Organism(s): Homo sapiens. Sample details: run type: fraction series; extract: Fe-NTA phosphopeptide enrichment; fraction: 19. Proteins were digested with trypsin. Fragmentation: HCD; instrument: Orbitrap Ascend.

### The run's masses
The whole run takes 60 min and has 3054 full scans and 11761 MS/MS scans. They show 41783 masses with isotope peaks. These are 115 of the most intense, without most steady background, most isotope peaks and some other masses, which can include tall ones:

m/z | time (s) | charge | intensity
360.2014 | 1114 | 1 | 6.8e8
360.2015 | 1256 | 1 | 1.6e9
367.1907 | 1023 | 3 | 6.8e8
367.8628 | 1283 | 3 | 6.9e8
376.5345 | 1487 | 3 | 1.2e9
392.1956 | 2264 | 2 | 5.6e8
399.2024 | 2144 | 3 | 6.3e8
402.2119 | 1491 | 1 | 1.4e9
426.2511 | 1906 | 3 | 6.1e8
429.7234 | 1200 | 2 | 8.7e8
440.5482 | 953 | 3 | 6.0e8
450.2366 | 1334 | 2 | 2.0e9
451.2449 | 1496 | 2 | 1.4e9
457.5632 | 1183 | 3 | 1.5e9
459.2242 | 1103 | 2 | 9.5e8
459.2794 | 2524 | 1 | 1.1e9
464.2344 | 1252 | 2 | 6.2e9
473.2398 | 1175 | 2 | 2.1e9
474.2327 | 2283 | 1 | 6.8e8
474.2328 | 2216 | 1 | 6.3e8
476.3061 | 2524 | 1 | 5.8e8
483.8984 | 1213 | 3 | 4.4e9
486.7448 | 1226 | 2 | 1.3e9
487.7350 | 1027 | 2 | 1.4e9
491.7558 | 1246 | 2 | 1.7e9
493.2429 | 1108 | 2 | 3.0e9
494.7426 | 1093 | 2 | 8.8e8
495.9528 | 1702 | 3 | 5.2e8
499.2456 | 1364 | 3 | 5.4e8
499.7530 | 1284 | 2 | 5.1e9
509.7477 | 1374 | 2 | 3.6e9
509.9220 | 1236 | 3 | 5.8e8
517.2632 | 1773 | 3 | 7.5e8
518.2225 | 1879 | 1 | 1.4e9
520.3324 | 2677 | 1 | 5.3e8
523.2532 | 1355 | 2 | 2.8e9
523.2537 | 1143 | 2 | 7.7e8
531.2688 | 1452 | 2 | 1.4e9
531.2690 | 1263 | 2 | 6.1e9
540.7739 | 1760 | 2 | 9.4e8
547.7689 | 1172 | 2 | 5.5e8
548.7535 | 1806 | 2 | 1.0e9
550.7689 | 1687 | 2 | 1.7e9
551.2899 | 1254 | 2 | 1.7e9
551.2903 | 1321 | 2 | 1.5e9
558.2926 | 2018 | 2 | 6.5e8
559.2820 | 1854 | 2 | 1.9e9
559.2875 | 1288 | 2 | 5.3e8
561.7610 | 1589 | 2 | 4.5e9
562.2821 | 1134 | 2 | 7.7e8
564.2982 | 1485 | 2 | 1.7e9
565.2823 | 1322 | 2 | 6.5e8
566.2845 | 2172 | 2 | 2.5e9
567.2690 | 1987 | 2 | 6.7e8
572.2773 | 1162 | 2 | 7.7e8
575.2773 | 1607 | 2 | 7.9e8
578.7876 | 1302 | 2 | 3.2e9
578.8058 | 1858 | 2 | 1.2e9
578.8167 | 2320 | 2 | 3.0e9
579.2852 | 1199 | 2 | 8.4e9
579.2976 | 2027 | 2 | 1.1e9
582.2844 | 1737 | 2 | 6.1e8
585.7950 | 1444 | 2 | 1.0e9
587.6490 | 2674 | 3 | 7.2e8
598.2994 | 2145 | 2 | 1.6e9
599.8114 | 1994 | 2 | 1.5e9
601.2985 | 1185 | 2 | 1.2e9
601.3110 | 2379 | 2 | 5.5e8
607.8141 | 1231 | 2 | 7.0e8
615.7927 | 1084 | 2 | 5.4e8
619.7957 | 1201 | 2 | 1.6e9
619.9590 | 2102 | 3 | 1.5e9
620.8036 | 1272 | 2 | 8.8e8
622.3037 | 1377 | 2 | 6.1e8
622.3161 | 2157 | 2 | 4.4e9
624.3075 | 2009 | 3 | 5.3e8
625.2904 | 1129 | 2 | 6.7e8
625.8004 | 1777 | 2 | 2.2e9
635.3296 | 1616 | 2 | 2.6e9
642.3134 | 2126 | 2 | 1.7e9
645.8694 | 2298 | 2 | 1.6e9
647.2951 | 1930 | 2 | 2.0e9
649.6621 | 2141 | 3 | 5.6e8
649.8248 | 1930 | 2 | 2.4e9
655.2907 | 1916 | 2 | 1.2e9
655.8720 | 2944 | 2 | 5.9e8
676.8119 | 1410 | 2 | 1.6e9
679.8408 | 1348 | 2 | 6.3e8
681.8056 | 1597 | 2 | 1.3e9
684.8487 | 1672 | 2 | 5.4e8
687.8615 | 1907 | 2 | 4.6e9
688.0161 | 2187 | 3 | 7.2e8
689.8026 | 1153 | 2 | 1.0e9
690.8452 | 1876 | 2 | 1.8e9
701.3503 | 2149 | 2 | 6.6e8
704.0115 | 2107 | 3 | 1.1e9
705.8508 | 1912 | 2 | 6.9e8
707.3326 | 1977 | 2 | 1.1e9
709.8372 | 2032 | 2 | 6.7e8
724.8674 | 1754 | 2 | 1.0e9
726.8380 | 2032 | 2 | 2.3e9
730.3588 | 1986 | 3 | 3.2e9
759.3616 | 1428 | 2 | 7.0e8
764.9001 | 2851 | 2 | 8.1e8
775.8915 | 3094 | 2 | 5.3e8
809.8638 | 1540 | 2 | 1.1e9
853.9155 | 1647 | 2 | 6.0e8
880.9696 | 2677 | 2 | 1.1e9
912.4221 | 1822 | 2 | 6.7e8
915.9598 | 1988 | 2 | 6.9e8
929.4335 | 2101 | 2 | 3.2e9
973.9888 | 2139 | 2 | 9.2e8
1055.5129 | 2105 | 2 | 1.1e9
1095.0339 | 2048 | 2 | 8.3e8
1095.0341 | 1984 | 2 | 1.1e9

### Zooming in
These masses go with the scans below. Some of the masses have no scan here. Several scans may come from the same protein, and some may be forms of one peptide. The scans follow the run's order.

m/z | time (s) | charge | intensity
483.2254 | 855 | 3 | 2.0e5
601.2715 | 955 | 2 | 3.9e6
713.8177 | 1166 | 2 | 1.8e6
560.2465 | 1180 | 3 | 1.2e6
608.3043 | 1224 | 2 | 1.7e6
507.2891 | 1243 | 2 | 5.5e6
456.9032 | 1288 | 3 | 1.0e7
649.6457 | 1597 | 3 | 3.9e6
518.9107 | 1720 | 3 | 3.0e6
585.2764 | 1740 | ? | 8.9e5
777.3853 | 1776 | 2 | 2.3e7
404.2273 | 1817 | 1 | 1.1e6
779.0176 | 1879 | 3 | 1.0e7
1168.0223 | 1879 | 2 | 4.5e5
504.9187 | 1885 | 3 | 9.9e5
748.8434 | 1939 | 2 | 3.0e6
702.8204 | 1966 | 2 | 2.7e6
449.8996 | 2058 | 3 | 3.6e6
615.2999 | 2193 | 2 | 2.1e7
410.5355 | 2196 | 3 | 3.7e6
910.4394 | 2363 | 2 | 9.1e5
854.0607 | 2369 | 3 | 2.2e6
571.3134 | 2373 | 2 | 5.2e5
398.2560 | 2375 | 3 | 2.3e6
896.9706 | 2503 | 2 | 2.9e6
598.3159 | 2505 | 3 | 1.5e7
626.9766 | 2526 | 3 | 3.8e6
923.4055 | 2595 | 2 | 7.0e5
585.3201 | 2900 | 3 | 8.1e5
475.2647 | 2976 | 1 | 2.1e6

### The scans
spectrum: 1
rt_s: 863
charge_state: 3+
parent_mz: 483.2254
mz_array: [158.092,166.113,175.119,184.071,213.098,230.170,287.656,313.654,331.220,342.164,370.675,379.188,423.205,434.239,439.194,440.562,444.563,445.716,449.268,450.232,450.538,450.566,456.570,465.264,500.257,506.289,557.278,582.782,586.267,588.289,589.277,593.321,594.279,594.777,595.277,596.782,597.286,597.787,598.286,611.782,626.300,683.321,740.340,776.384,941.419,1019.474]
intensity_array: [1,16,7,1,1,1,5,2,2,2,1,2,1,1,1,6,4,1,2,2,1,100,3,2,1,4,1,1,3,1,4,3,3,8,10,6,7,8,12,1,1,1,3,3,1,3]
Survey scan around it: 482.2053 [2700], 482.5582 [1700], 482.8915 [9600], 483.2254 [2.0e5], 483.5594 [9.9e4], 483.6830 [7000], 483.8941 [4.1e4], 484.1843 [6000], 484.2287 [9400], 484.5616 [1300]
Peptide candidates: {"(+304.21)-SGGSGGS(+79.97)GGERR": 0.98}
Ions assigned:
450.566,p-H3PO4^3
166.113,y(2)^2
175.119,y(1)
287.656,y(5)^2
506.289,b(3)
1019.474,b(10)-H3PO4
593.321,b(4)
776.384,b(7)-H3PO4
331.220,y(2)
449.268,b(2)
379.188,y(8)-H3PO4^2
588.289,b(11)-H3PO4^2
500.257,y(4)-NH3
158.092,y(1)-NH3
557.278,y(5)-NH3

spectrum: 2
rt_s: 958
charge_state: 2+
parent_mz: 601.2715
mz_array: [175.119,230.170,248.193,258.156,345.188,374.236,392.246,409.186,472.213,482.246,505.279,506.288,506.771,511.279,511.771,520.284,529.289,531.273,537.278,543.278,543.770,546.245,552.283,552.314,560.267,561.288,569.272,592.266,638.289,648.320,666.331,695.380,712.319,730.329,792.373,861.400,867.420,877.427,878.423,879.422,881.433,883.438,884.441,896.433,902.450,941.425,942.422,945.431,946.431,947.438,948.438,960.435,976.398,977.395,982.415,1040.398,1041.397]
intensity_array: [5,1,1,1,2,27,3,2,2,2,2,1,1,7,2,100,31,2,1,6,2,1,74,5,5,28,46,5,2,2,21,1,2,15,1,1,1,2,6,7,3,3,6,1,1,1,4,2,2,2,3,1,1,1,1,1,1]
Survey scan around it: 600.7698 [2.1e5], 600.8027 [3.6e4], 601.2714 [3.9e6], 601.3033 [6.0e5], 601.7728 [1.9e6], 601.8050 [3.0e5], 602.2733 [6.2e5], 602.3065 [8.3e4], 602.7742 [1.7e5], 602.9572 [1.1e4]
Peptide candidates: {"(+304.21)-S(+79.97)PSHSM(+15.99)R": 0.99}
Ions assigned:
552.283,p-H3PO4^2
569.272,p-CH4SO^2
666.331,y(6)-CH4SO
730.329,y(6)
175.119,y(1)
592.266,p-H2O^2
482.246,y(4)-CH4SO
345.188,y(3)-CH4SO
409.186,y(3)
472.213,b(1)
712.319,y(6)-H2O
638.289,b(3)-H2O
546.245,y(4)
258.156,y(2)-CH4SO
695.380,b(4)-H3PO4

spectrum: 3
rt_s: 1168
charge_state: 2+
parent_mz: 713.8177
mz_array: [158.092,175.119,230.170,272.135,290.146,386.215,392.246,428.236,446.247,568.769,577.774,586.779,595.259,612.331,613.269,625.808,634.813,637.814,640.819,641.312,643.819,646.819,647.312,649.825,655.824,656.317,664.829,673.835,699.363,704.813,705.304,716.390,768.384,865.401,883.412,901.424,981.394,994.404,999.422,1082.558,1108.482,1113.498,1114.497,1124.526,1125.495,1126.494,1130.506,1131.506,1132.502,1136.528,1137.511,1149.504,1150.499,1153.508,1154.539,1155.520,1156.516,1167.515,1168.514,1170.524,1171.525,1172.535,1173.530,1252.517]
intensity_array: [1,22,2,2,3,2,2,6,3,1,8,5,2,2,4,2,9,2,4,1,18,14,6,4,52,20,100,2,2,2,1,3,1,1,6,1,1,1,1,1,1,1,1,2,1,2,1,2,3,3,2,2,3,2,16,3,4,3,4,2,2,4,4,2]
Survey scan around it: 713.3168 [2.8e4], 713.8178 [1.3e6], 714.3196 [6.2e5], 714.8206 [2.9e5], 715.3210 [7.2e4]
Peptide candidates: {"(+304.21)-SGYSS(+79.97)DRDR": 0.95}
Ions assigned:
664.829,p-H3PO4^2
175.119,y(1)
1154.539,b(8)-H3PO4
577.774,b(8)-H3PO4^2
883.412,b(6)-H3PO4
428.236,y(3)-H2O
446.247,y(3)
290.146,y(2)
704.813,p-H2O^2
272.135,y(2)-H2O
612.331,b(3)
699.363,b(4)
392.246,b(1)
1252.517,b(8)
768.384,b(5)-H3PO4
705.304,p-NH3^2
981.394,b(6)
158.092,y(1)-NH3

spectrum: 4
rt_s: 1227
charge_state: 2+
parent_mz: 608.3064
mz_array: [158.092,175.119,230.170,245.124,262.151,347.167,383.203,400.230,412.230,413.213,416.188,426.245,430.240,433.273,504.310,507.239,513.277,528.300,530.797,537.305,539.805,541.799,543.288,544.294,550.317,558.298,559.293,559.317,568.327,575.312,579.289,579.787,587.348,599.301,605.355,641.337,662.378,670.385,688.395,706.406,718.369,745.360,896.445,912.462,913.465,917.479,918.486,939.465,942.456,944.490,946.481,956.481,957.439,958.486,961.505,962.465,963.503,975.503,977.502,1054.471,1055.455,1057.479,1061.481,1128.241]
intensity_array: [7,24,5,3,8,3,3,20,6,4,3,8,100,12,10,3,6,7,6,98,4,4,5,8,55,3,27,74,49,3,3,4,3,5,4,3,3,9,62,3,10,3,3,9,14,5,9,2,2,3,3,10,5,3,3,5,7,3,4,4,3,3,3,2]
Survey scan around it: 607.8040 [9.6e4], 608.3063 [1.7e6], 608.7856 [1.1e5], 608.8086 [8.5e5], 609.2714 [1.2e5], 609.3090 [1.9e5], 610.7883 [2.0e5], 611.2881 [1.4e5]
Peptide candidates: {"(+304.21)-QATT(+79.97)PASR": 0.90}
Ions assigned:
430.240,y(4)
559.317,p-H3PO4^2
688.395,b(4)-H3PO4
175.119,y(1)
433.273,b(1)
504.310,b(2)
262.151,y(2)
158.092,y(1)-NH3
513.277,y(5)-H3PO4
412.230,y(4)-H2O
599.301,p-H2O^2
413.213,y(4)-NH3
605.355,b(3)
587.348,b(3)-H2O
245.124,y(2)-NH3

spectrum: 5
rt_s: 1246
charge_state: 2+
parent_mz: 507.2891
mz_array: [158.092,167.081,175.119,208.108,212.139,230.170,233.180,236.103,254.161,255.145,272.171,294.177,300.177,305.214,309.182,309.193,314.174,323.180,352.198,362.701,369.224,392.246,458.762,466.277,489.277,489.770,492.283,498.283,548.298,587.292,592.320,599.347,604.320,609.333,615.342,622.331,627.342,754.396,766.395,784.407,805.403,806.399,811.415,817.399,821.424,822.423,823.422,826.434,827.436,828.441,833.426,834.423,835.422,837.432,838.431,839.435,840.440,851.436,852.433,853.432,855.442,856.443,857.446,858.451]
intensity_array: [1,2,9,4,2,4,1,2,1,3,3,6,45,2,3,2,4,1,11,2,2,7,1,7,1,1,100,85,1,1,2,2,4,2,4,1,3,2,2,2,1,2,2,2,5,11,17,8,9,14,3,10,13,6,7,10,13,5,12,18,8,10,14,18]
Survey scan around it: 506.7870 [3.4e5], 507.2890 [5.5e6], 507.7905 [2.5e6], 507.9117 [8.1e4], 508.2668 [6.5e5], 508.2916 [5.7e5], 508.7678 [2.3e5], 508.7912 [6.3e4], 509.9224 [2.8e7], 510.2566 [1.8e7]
Peptide candidates: {"(+304.21)-SSS(-18.01)PPPR": 0.35, "(+304.21)-SS(-18.01)SPPPR": 0.35}
Positional isomers that this scan does not fully resolve.
Ions assigned, taking the likeliest candidate:
498.283,p-H2O^2
352.198,y(3)-NH3
175.119,y(1)
466.277,y(4)
392.246,b(1)
604.320,y(6)-H2O
255.145,y(2)-NH3
272.171,y(2)
627.342,b(4)-H2O
369.224,y(3)
305.214,cleaved tag
622.331,y(6)
158.092,y(1)-NH3
548.298,b(3)
254.161,y(2)-H2O

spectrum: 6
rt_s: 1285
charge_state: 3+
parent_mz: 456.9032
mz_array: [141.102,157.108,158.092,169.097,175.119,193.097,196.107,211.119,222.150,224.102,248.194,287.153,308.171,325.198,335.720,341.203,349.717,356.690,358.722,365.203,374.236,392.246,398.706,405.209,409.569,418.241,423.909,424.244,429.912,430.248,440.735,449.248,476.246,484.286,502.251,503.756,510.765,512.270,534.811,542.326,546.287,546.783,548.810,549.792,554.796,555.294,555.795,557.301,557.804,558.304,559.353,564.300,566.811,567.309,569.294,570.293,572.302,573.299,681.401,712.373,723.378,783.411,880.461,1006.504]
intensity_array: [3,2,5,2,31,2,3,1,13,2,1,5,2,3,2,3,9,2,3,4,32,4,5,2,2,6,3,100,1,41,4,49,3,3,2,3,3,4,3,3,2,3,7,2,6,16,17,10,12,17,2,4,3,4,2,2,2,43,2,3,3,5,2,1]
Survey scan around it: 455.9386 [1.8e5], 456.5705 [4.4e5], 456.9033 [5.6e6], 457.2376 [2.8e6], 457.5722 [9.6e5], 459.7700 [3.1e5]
Peptide candidates: {"(+304.21)-S(+79.97)PARPATER": 0.99}
Ions assigned:
424.244,p-H3PO4^3
449.248,y(8)^2
573.299,y(5)
175.119,y(1)
349.717,b(4)-H3PO4^2
548.810,b(8)-H3PO4^2
158.092,y(1)-NH3
398.706,b(4)^2
783.411,y(7)-NH3
287.153,y(5)^2
365.203,y(6)^2
440.735,y(8)-NH3^2
712.373,y(6)-NH3
325.198,int(PAR)
476.246,y(4)
542.326,b(3)-H3PO4
141.102,int(PA-CO)
484.286,b(7)-H3PO4^2
356.690,y(6)-NH3^2
169.097,int(PA)
405.209,y(3)
880.461,y(8)-NH3
157.108,y(1)-H2O

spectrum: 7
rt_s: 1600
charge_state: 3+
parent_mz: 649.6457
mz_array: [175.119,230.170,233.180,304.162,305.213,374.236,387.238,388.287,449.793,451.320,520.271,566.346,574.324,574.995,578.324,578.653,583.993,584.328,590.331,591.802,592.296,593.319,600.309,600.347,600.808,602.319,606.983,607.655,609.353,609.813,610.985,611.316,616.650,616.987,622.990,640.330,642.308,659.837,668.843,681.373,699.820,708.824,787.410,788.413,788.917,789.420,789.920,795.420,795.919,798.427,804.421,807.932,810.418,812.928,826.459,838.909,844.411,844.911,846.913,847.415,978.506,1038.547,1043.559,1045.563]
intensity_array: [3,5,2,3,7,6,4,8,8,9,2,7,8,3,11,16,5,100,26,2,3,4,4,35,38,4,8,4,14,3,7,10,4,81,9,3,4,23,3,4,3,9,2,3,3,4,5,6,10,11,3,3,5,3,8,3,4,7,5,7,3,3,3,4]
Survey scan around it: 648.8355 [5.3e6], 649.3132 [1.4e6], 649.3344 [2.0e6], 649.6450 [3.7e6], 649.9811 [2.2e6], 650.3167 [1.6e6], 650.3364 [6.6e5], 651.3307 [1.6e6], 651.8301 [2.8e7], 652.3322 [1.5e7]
Peptide candidates: {"(+304.21)-RS(+79.97)SRS(+79.97)VEDDK(+304.21)": 0.60, "(+304.21)-RSS(+79.97)RS(+79.97)VEDDK(+304.21)": 0.35}
Positional isomers that this scan does not fully resolve.
Ions assigned, taking the likeliest candidate:
616.987,p-H3PO4^3
611.316,y(8)-H3PO4^2
451.320,y(1)
566.346,y(2)
305.213,cleaved tag
810.418,y(4)
387.238,b(4)-H3PO4^2
681.373,y(3)
642.308,b(8)-H3PO4^2
600.309,a(2)
699.820,b(9)-H3PO4^2
978.506,y(6)-H3PO4
520.271,b(6)-H3PO4^2

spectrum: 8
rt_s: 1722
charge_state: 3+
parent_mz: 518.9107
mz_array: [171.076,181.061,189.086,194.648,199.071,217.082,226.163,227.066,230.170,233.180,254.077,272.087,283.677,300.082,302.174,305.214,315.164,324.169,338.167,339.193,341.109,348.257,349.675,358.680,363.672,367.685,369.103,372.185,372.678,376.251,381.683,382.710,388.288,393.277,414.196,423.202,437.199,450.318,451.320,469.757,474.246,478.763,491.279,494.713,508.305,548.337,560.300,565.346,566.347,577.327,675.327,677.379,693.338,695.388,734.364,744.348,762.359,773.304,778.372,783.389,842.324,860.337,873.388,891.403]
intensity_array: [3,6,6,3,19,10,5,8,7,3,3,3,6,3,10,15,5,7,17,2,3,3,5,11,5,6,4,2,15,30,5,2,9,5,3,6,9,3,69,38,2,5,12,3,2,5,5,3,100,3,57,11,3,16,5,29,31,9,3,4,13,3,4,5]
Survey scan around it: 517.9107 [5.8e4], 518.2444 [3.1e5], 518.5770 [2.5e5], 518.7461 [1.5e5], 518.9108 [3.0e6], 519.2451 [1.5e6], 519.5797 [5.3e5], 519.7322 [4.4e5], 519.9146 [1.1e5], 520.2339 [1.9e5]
Peptide candidates: {"(+304.21)-ADS(+79.97)DSEDK(+304.21)": 0.98}
Ions assigned:
566.347,y(2)
451.320,y(1)
675.327,b(4)-H3PO4
762.359,b(5)-H3PO4
376.251,b(1)
199.071,int(SE-H2O)
695.388,y(3)
305.214,cleaved tag
842.324,b(5)-H2O
491.279,b(2)
677.379,y(3)-H2O
217.082,int(SE)
773.304,b(4)
283.677,y(2)^2
189.086,int(SE-CO)
560.300,b(3)-H3PO4
226.163,y(1)^2
891.403,b(6)-H3PO4
548.337,y(2)-H2O
860.337,b(5)
348.257,a(1)
382.710,y(4)-H2O^2
339.193,y(3)-H2O^2

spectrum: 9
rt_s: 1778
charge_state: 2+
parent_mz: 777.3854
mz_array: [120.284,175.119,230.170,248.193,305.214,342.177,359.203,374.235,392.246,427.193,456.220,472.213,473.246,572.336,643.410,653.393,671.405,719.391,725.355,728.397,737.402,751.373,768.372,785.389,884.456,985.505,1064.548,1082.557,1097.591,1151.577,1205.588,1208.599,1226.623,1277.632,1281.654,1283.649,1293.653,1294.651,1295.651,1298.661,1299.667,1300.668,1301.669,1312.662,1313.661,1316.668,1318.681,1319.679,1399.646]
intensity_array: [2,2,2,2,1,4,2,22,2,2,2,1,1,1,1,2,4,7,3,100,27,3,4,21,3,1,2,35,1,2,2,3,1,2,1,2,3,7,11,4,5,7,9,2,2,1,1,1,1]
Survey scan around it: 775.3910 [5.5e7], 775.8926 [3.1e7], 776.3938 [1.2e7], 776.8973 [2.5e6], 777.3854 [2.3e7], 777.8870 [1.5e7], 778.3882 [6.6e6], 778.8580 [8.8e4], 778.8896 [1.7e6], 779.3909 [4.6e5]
Peptide candidates: {"(+304.21)-S(+79.97)PTVPSQNPSR": 0.99}
Ions assigned:
728.397,p-H3PO4^2
1082.557,y(10)
785.389,y(7)
671.405,b(4)-H3PO4
768.372,p-H2O^2
342.177,y(3)-NH3
884.456,y(8)
751.373,b(4)-H2O
1064.548,y(10)-H2O
359.203,y(3)
175.119,y(1)
456.220,y(4)-NH3
427.193,int(PSQN)
305.214,cleaved tag
1097.591,b(8)-H3PO4
472.213,b(1)
985.505,y(9)
473.246,y(4)
572.336,b(3)-H3PO4

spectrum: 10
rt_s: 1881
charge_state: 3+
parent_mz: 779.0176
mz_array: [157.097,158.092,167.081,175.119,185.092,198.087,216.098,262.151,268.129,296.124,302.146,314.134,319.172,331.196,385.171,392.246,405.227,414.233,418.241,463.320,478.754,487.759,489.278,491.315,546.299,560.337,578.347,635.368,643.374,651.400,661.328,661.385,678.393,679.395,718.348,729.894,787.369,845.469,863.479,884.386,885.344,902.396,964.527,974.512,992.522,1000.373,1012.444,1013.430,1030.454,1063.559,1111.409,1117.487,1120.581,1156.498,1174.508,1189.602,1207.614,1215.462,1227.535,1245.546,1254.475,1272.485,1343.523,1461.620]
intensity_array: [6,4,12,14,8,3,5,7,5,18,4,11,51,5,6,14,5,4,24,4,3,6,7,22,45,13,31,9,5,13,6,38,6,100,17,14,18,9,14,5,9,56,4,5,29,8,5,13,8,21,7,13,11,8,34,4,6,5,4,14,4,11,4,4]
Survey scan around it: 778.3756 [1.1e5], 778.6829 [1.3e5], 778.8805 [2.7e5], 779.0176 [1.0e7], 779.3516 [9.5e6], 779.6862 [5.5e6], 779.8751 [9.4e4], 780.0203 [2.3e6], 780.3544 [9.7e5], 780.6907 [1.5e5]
Peptide candidates: {"(+304.21)-SVSTPSEAGSQDS(+79.97)GDGAVGSR": 0.99}
Ions assigned:
679.395,b(4)
902.396,y(10)-H3PO4
319.172,y(3)
546.299,y(6)
661.385,b(4)-H2O
1174.508,y(13)-H3PO4
578.347,b(3)
992.522,b(7)
418.241,y(4)
491.315,b(2)
1063.559,b(8)
787.369,y(9)-H3PO4
296.124,int(PSE-H2O)
718.348,y(8)
1245.546,y(14)-H3PO4
392.246,b(1)
863.479,b(6)
175.119,y(1)
1117.487,y(12)-H3PO4
651.400,a(4)
560.337,b(3)-H2O
167.081,int(PS-H2O)
1272.485,y(13)
1120.581,b(9)
314.134,int(PSE)
845.469,b(6)-H2O
885.344,y(9)
185.092,int(PS)
1030.454,y(11)-H3PO4
1000.373,y(10)
262.151,y(2)
489.278,y(5)
1111.409,y(11)-NH3
385.171,int(PSEA)
661.328,y(7)
157.097,int(VG)
1207.614,b(10)
216.098,int(SQ)
974.512,b(7)-H2O
1215.462,y(12)
1343.523,y(14)
964.527,a(7)
463.320,a(2)
1254.475,y(13)-H2O
1189.602,b(10)-H2O
302.146,y(3)-NH3
158.092,y(1)-NH3
1461.620,y(16)-H3PO4
198.087,int(SQ-H2O)

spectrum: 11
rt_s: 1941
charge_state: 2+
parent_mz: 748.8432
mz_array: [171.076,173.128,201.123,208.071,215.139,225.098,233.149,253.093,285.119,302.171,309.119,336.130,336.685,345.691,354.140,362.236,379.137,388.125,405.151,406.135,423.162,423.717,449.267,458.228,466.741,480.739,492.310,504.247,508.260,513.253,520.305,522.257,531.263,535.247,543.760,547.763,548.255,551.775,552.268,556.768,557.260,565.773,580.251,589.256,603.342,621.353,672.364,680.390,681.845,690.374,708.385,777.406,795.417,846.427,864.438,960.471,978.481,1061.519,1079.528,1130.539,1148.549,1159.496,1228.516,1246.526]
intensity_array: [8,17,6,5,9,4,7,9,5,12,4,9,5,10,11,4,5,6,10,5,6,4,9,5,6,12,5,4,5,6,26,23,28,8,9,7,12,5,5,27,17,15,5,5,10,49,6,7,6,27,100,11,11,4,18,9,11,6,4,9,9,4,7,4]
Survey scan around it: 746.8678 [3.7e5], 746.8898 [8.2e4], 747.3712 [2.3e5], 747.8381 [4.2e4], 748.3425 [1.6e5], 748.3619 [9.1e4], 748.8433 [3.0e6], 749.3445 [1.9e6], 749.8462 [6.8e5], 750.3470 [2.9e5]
Peptide candidates: {"(+304.21)-GSATSSS(+79.97)NTSLT": 0.95}
Ions assigned:
708.385,b(5)
621.353,b(4)
690.374,b(5)-H2O
520.305,b(3)
864.438,b(7)-H3PO4
173.128,int(SL-CO)
302.171,y(3)-H2O
777.406,b(6)-H2O
795.417,b(6)
978.481,b(8)-H3PO4
603.342,b(4)-H2O
449.267,b(2)
215.139,y(2)-H2O
233.149,y(2)
680.390,a(5)
201.123,int(SL)
492.310,a(3)
1246.526,b(10)-H2O
1159.496,b(9)-H2O
1079.528,b(9)-H3PO4
362.236,b(1)

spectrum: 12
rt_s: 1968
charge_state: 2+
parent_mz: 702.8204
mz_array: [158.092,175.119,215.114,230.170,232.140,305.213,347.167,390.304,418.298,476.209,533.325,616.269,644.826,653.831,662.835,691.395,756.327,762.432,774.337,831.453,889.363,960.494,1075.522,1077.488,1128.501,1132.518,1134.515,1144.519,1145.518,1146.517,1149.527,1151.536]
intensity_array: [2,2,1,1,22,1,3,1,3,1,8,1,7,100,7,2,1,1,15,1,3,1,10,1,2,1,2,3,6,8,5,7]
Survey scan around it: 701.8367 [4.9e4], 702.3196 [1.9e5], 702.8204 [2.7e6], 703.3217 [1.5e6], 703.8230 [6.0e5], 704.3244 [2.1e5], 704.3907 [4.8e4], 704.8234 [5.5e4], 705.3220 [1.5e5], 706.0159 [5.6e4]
Peptide candidates: {"(+304.21)-LDGTAS(+79.97)EDGR": 0.99}
Ions assigned:
653.831,p-H3PO4^2
232.140,y(2)
774.337,y(8)-H3PO4
1075.522,b(8)-H3PO4
533.325,b(2)
889.363,y(9)-H3PO4
418.298,b(1)
347.167,y(3)
175.119,y(1)
691.395,b(4)
158.092,y(1)-NH3
476.209,y(4)
831.453,b(6)-H3PO4
762.432,b(5)
960.494,b(7)-H3PO4
390.304,a(1)
305.213,cleaved tag
616.269,y(6)-H3PO4
215.114,y(2)-NH3

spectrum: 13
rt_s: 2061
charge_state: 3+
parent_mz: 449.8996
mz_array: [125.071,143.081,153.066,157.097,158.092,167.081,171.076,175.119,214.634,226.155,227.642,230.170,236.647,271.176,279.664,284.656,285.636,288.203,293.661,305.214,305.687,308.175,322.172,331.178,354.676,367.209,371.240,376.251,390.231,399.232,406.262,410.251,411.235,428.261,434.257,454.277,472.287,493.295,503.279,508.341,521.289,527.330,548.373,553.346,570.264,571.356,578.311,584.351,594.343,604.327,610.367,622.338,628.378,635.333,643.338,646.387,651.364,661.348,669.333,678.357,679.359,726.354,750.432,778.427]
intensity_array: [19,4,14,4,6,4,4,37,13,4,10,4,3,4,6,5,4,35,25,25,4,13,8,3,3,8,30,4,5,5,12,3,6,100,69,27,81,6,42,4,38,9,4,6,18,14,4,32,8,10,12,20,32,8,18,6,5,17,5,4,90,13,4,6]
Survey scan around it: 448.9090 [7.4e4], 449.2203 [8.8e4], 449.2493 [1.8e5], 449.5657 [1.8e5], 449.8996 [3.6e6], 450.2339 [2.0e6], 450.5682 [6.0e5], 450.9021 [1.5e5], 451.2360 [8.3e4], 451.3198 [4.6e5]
Peptide candidates: {"(+304.21)-ESTGVTT(+79.97)LR": 0.98}
Ions assigned:
679.359,b(4)
472.287,y(4)-H3PO4
434.257,b(1)
503.279,b(2)-H2O
521.289,b(2)
175.119,y(1)
288.203,y(2)
628.378,y(6)-H3PO4
371.240,y(3)-H3PO4
305.214,cleaved tag
622.338,b(3)
570.264,y(4)
661.348,b(4)-H2O
571.356,y(5)-H3PO4
726.354,y(6)
406.262,a(1)
604.327,b(3)-H2O
594.343,a(3)
493.295,a(2)
158.092,y(1)-NH3
778.427,b(5)
651.364,a(4)
669.333,y(5)
271.176,y(2)-NH3
285.636,y(4)^2
157.097,int(GV)
750.432,a(5)
236.647,y(4)-H3PO4^2
354.676,y(6)-H2O^2

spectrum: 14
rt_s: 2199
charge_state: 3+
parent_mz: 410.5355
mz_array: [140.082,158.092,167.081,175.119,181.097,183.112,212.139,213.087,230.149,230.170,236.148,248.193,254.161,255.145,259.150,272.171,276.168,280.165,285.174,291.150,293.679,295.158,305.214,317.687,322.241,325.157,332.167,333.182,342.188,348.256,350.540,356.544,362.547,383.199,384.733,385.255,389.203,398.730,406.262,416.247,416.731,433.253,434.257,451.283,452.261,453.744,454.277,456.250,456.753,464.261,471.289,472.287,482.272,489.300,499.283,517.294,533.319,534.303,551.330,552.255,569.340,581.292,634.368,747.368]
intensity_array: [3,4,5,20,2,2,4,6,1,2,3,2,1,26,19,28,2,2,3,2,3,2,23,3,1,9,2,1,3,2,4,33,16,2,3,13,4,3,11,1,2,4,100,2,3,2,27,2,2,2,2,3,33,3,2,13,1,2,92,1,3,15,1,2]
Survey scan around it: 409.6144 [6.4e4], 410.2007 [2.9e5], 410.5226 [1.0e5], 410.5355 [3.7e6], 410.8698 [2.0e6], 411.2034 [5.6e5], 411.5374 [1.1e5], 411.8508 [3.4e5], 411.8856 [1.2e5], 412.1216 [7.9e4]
Peptide candidates: {"(+304.21)-EM(+15.99)PS(+79.97)LPR": 0.99}
Ions assigned:
434.257,b(1)
551.330,y(5)-H3PO4
272.171,y(2)
454.277,y(4)-H3PO4
255.145,y(2)-NH3
305.214,cleaved tag
175.119,y(1)
581.292,b(2)
517.294,b(2)-CH4SO
385.255,y(3)
406.262,a(1)
325.157,y(5)^2
389.203,p-CH4SO^3
158.092,y(1)-NH3
276.168,y(5)-H3PO4^2
747.368,b(4)-H3PO4
254.161,y(2)-H2O
552.255,y(4)

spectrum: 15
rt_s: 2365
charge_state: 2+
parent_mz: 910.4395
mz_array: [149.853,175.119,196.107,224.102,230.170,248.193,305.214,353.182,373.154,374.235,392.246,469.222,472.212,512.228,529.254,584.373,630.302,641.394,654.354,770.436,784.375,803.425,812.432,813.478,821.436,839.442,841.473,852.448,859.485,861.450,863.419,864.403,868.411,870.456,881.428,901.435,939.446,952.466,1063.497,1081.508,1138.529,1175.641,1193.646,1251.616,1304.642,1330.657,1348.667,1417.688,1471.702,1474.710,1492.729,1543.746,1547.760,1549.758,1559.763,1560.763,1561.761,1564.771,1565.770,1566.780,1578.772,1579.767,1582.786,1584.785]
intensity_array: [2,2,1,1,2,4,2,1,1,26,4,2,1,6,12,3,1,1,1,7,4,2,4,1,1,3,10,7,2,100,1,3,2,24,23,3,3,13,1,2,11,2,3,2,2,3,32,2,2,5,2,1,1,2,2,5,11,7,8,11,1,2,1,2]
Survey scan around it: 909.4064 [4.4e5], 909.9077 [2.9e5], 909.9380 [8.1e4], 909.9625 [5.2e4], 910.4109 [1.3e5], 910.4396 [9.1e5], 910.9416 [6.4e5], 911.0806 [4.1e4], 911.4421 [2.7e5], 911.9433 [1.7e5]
Peptide candidates: {"(+304.21)-S(+79.97)PLGEAPPGTPPC(+57.02)R": 0.99}
Ions assigned:
861.450,p-H3PO4^2
1348.667,y(13)
881.428,y(8)
952.466,y(9)
529.254,y(4)
1138.529,y(11)
841.473,b(6)-H3PO4
770.436,b(5)-H3PO4
512.228,y(4)-NH3
784.375,y(7)
939.446,b(6)
864.403,y(8)-NH3
901.435,p-H2O^2
1330.657,y(13)-H2O
584.373,b(3)-H3PO4
1193.646,b(10)-H3PO4
868.411,b(5)
175.119,y(1)
1251.616,y(12)
1081.508,y(10)
305.214,cleaved tag
641.394,b(4)-H3PO4
654.354,a(3)
863.419,y(8)-H2O
353.182,int(PPGT)
1063.497,y(10)-H2O
472.212,b(1)
630.302,y(5)

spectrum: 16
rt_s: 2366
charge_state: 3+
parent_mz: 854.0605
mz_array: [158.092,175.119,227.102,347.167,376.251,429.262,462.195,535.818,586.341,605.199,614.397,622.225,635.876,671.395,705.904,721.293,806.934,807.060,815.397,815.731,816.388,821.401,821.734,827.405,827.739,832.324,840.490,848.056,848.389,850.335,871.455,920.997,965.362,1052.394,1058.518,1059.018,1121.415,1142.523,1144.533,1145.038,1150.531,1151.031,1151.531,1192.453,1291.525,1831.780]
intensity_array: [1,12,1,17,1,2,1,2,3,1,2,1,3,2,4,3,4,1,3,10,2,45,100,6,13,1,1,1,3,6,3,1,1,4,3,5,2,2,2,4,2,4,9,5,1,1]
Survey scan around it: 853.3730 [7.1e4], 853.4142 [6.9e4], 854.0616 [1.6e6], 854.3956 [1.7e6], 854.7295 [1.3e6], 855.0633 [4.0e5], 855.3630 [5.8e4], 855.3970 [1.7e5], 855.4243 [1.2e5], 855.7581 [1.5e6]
Peptide candidates: {"(+304.21)-AVRPEVNTVAS(+79.97)SDEVC(+57.02)DGDR": 0.99}
Ions assigned:
821.734,p-H3PO4^3 13C
821.401,p-H3PO4^3
347.167,y(3)
175.119,y(1)
850.335,y(7)
1059.018,b(17)-H3PO4^2 13C
1192.453,y(11)-H3PO4
806.934,b(13)-H3PO4^2
1145.038,b(19)-H3PO4^2 13C
705.904,b(11)-H3PO4^2
1052.394,y(9)
721.293,y(6)
1058.518,b(17)-H3PO4^2
635.876,b(9)^2
871.455,b(14)-H3PO4^2
848.389,p-NH3^3
586.341,b(8)^2
671.395,b(10)^2
1121.415,y(10)-H3PO4
1144.533,b(19)-H3PO4^2
614.397,b(3)-NH3
535.818,b(7)^2
429.262,b(5)^2
622.225,y(5)
920.997,b(15)-H3PO4^2
158.092,y(1)-NH3
1291.525,y(12)-H3PO4
1831.780,y(17)-H3PO4
965.362,y(8)
840.490,b(5)-NH3
832.324,y(7)-H2O
227.102,int(PE)
848.056,p-H2O^3
462.195,y(4)
376.251,b(1)
605.199,y(5)-NH3

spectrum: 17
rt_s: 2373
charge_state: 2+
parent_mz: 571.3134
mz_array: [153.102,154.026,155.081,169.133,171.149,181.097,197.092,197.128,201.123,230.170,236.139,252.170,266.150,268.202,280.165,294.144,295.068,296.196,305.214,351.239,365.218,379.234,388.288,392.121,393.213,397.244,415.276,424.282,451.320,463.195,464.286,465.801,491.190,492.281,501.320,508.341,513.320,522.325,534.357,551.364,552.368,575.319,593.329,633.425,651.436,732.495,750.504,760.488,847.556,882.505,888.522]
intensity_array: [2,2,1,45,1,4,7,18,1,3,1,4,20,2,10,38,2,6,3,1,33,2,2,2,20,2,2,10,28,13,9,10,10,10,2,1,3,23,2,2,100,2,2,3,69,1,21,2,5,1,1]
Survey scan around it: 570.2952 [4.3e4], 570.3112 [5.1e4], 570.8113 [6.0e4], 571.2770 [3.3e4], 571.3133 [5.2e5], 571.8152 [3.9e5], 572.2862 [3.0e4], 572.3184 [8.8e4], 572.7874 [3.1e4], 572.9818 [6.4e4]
Peptide candidates: {"(+42.01)-AT(+79.97)PVVTK(+304.21)": 0.99}
Ions assigned:
552.368,y(2)
651.436,y(3)
169.133,int(PV-CO)
294.144,b(3)-H3PO4
451.320,y(1)
522.325,p-H3PO4^2
750.504,y(4)
393.213,b(4)-H3PO4
197.128,int(PV)
463.195,a(4)
465.801,y(6)-H3PO4^2
424.282,y(5)^2
491.190,b(4)
492.281,b(5)-H3PO4
197.092,b(2)-H3PO4
296.196,int(PVV)
847.556,y(5)
633.425,y(3)-H2O
305.214,cleaved tag
593.329,b(6)-H3PO4
392.121,b(3)
534.357,y(2)-H2O
397.244,int(PVVT)
295.068,b(2)
415.276,y(5)-H2O^2
732.495,y(4)-H2O
201.123,int(VT)

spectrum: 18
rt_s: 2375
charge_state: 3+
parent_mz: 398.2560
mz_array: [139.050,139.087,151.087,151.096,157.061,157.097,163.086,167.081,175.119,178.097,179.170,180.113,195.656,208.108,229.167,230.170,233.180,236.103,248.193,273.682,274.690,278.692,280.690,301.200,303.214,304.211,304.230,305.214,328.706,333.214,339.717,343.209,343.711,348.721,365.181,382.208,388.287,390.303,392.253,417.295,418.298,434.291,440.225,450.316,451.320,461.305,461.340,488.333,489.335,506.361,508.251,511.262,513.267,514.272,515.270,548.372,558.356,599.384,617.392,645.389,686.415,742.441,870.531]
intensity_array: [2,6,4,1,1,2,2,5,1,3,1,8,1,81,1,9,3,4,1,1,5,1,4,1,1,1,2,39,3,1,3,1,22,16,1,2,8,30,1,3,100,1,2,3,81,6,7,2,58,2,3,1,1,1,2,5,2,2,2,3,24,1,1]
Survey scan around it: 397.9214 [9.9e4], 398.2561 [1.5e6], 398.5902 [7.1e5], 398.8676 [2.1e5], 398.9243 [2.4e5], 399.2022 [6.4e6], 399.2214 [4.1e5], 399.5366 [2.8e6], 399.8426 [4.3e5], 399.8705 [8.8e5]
Peptide candidates: none found

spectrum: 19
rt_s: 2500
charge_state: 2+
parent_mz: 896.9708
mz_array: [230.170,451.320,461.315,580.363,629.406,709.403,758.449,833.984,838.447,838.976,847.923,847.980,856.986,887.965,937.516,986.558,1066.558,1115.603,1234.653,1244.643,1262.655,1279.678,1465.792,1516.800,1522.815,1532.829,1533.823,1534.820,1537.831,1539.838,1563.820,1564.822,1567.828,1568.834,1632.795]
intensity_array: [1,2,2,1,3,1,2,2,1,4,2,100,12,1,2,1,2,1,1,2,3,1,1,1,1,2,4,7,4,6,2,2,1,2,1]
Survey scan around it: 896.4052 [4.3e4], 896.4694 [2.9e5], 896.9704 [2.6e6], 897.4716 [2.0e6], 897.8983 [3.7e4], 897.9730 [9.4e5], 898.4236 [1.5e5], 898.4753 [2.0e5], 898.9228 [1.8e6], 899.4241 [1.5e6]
Peptide candidates: {"(+304.21)-RVS(+79.97)EVEEEK(+304.21)": 0.99}
Ions assigned:
847.980,p-H3PO4^2
629.406,b(3)-H3PO4
451.320,y(1)
461.315,b(1)
1244.643,b(8)-H3PO4
758.449,b(4)-H3PO4
937.516,y(5)
1066.558,y(6)
709.403,y(3)
1234.653,y(8)-H3PO4
580.363,y(2)
1115.603,b(7)-H3PO4
838.447,y(4)
986.558,b(6)-H3PO4
887.965,p-H2O^2

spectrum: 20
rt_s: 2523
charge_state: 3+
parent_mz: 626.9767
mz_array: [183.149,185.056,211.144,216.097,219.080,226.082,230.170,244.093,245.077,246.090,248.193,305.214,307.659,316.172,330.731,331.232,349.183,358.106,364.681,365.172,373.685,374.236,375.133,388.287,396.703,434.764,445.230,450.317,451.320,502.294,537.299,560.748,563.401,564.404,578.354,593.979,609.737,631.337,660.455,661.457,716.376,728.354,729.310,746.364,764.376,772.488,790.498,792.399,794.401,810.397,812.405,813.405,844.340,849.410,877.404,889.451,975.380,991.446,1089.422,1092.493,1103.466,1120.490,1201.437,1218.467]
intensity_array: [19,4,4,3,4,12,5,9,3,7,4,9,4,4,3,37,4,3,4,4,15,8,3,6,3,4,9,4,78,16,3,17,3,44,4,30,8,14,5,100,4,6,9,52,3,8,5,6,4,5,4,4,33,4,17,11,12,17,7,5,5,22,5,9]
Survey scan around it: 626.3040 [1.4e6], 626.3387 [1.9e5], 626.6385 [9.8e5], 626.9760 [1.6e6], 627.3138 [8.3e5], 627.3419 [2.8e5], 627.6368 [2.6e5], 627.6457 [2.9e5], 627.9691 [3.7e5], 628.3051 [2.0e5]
Peptide candidates: {"(+304.21)-S(+79.97)QEDMNEPLK(+304.21)": 0.99}
Ions assigned:
661.457,y(3)
451.320,y(1)
746.364,b(4)-H3PO4
564.404,y(2)
331.232,y(3)^2
844.340,b(4)
1120.490,b(7)-H3PO4
183.149,int(PL-CO)
877.404,b(5)-H3PO4
991.446,b(6)-H3PO4
502.294,b(2)-H3PO4
631.337,b(3)-H3PO4
226.082,int(NE-H2O)
975.380,b(5)
244.093,int(NE)
1218.467,b(7)
305.214,cleaved tag
729.310,b(3)
772.488,y(4)-H2O
1089.422,b(6)
246.090,int(MN)
790.498,y(4)
1201.437,b(7)-NH3
211.144,int(PL)
375.133,int(MNE)
245.077,int(ED)
216.097,int(NE-CO)

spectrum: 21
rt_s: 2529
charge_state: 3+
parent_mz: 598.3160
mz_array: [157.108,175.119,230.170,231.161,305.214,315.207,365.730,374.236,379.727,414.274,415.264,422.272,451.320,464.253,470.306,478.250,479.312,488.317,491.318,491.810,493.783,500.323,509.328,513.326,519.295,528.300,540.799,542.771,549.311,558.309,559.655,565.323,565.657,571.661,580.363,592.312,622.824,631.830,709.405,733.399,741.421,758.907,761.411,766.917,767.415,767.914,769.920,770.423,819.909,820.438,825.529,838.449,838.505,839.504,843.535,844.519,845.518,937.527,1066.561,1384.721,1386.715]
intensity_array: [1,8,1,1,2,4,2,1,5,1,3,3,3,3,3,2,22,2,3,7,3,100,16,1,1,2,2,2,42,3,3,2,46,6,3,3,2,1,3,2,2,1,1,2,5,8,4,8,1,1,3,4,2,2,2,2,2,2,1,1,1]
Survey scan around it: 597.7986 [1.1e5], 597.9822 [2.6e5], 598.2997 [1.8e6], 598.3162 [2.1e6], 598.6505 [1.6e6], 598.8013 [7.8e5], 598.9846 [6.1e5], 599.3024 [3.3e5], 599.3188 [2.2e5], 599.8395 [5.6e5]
The same neutral mass as scan 19, in a different charge state and at about the same time. The peaks in common include scan 19's y(1), y(2), y(3), y(4) and y(6).
Peptide candidates: {"(+304.21)-RVS(+79.97)EVEEEK(+304.21)": 0.99}
Ions assigned:
565.657,p-H3PO4^3
379.727,b(4)-H3PO4^2
838.449,y(4)
315.207,b(3)-H3PO4^2
451.320,y(1)
709.405,y(3)
580.363,y(2)
558.309,b(7)-H3PO4^2
592.312,p-H2O^3
493.783,b(6)-H3PO4^2
542.771,b(6)^2
478.250,b(5)^2
305.214,cleaved tag
622.824,b(8)-H3PO4^2
1066.561,y(6)
820.438,y(4)-H2O
231.161,b(1)^2

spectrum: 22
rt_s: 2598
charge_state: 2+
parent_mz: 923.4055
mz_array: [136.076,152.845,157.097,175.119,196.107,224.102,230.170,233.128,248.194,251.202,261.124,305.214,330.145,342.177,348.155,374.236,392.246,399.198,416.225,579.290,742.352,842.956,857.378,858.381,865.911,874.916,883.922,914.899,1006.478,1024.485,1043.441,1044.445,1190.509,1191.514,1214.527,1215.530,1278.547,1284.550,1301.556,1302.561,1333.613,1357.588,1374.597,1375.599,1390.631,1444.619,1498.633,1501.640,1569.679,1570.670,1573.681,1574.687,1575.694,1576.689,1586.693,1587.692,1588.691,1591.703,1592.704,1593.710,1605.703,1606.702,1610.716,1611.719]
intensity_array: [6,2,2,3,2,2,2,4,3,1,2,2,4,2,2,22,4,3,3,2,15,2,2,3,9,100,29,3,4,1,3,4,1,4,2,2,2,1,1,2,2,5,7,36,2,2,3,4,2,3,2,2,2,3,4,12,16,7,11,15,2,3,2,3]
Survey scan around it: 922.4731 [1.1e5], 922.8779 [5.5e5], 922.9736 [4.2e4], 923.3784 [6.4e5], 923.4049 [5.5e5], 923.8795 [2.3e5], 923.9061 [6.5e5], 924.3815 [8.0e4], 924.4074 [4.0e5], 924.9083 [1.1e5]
Peptide candidates: {"(+304.21)-S(+79.97)PSFGEDYYGPSR": 0.90}
Ions assigned:
742.352,y(6)
1374.597,y(12)
136.076,imm. Y
1006.478,b(7)-H3PO4
416.225,y(4)
399.198,y(4)-NH3
914.899,p-NH3^2
175.119,y(1)
1043.441,y(9)
857.378,y(7)
342.177,y(3)-NH3
305.214,cleaved tag
579.290,y(5)
1190.509,y(10)

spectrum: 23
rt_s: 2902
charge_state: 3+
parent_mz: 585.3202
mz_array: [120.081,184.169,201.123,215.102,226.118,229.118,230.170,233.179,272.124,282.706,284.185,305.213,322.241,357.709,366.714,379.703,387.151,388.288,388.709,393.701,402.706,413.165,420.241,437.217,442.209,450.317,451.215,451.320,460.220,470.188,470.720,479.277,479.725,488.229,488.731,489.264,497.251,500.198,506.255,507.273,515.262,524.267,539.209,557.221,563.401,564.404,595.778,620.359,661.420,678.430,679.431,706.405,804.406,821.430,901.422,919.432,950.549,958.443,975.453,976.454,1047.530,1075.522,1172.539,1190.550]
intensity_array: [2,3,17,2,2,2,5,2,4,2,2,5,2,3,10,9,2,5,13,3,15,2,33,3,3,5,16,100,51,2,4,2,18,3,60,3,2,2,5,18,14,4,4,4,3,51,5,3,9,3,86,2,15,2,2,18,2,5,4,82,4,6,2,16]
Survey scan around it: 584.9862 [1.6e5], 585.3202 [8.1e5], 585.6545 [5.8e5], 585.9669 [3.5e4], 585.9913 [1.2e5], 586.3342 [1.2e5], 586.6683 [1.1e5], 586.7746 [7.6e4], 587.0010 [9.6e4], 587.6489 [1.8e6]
Peptide candidates: {"(+304.21)-DSLS(-18.01)DDGVDLK(+304.21)": 0.85, "(+304.21)-DSLSD(-18.01)DGVDLK(+304.21)": 0.05}
Positional isomers that this scan does not fully resolve.
Ions assigned, taking the likeliest candidate:
451.320,y(1)
679.431,y(3)
976.454,b(7)
564.404,y(2)
420.241,b(1)
919.432,b(6)
507.273,b(2)
201.123,int(SL)
1190.550,b(9)
804.406,b(5)
661.420,y(3)-H2O
1075.522,b(8)
305.213,cleaved tag
958.443,b(7)-H2O
1047.530,a(8)
272.124,int(DGV)
489.264,b(2)-H2O
620.359,b(3)
901.422,b(6)-H2O
229.118,int(DL)
282.706,y(2)^2
215.102,int(VD)
1172.539,b(9)-H2O
387.151,int(DDGV)
479.277,a(2)
413.165,int(LS(-18.01)DD)
950.549,y(6)

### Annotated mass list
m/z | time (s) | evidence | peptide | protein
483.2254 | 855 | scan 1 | (+304.21)-SGGSGGS(+79.97)GGERR | SART1
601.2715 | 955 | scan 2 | (+304.21)-S(+79.97)PSHSM(+15.99)R | KMT2A
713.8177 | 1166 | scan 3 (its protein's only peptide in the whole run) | (+304.21)-SGYSS(+79.97)DRDR | DDX5 (rests on one peptide)
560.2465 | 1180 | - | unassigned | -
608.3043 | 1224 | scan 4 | (+304.21)-QATT(+79.97)PASR | KMT2A
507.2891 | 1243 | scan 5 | (+304.21)-SSS(-18.01)PPPR (only a guess) | THRAP3, if the peptide is right
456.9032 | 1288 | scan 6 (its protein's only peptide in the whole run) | (+304.21)-S(+79.97)PARPATER | JPH2 (rests on one peptide)
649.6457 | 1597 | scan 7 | (+304.21)-RS(+79.97)SRS(+79.97)VEDDK(+304.21) (site uncertain) | CLK3
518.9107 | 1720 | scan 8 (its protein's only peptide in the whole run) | (+304.21)-ADS(+79.97)DSEDK(+304.21) | CBX1 (rests on one peptide)
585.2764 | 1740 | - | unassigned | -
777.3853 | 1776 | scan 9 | (+304.21)-S(+79.97)PTVPSQNPSR | KMT2A
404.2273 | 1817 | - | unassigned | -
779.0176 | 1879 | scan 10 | (+304.21)-SVSTPSEAGSQDS(+79.97)GDGAVGSR | DYNC1I2
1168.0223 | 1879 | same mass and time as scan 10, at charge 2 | (+304.21)-SVSTPSEAGSQDS(+79.97)GDGAVGSR | DYNC1I2
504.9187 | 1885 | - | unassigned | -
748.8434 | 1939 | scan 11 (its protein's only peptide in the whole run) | (+304.21)-GSATSSS(+79.97)NTSLT | FSD1 (rests on one peptide)
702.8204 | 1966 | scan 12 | (+304.21)-LDGTAS(+79.97)EDGR | CLASP2
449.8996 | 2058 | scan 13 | (+304.21)-ESTGVTT(+79.97)LR | XPR1
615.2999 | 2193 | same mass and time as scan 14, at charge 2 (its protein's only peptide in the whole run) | (+304.21)-EM(+15.99)PS(+79.97)LPR | PLD2 (or a close relative) (rests on one peptide)
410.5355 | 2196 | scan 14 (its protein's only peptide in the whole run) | (+304.21)-EM(+15.99)PS(+79.97)LPR | PLD2 (or a close relative) (rests on one peptide)
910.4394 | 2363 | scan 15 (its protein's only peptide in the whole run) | (+304.21)-S(+79.97)PLGEAPPGTPPC(+57.02)R | ZNF428 (rests on one peptide)
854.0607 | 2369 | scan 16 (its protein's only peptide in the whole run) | (+304.21)-AVRPEVNTVAS(+79.97)SDEVC(+57.02)DGDR | PHF2 (rests on one peptide)
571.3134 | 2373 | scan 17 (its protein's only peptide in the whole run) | (+42.01)-AT(+79.97)PVVTK(+304.21) | KATNB1 (rests on one peptide)
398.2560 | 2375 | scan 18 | unassigned | -
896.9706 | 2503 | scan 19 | (+304.21)-RVS(+79.97)EVEEEK(+304.21) | SART1
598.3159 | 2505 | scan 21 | (+304.21)-RVS(+79.97)EVEEEK(+304.21) | SART1
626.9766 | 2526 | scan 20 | (+304.21)-S(+79.97)QEDMNEPLK(+304.21) | CLASP2
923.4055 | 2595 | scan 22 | (+304.21)-S(+79.97)PSFGEDYYGPSR | CLK3
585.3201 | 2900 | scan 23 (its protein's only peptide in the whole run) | (+304.21)-DSLS(-18.01)DDGVDLK(+304.21) (site uncertain) | LYN (rests on one peptide)
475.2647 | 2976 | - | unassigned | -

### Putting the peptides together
- Scans 1, 19 and 21: 2 peptides of U4/U6.U5 tri-snRNP-associated protein 1 (SART1, O43290). These scans cover residues 42-53 and 446-454 of its 800 residues.
- Scans 2, 4 and 9: 3 peptides of Histone-lysine N-methyltransferase 2A (KMT2A, Q03164). These scans cover residues 750-756, 1285-1292 and 2938-2948 of its 3969 residues.
- Scans 7 and 22: 2 peptides of Dual specificity protein kinase CLK3 (CLK3, P49761). These scans cover residues 76-88 and 131-140 of its 490 residues.
- Scans 12 and 20: 2 peptides of CLIP-associating protein 2 (CLASP2, O75122). These scans cover residues 415-424 and 955-964 of its 1294 residues.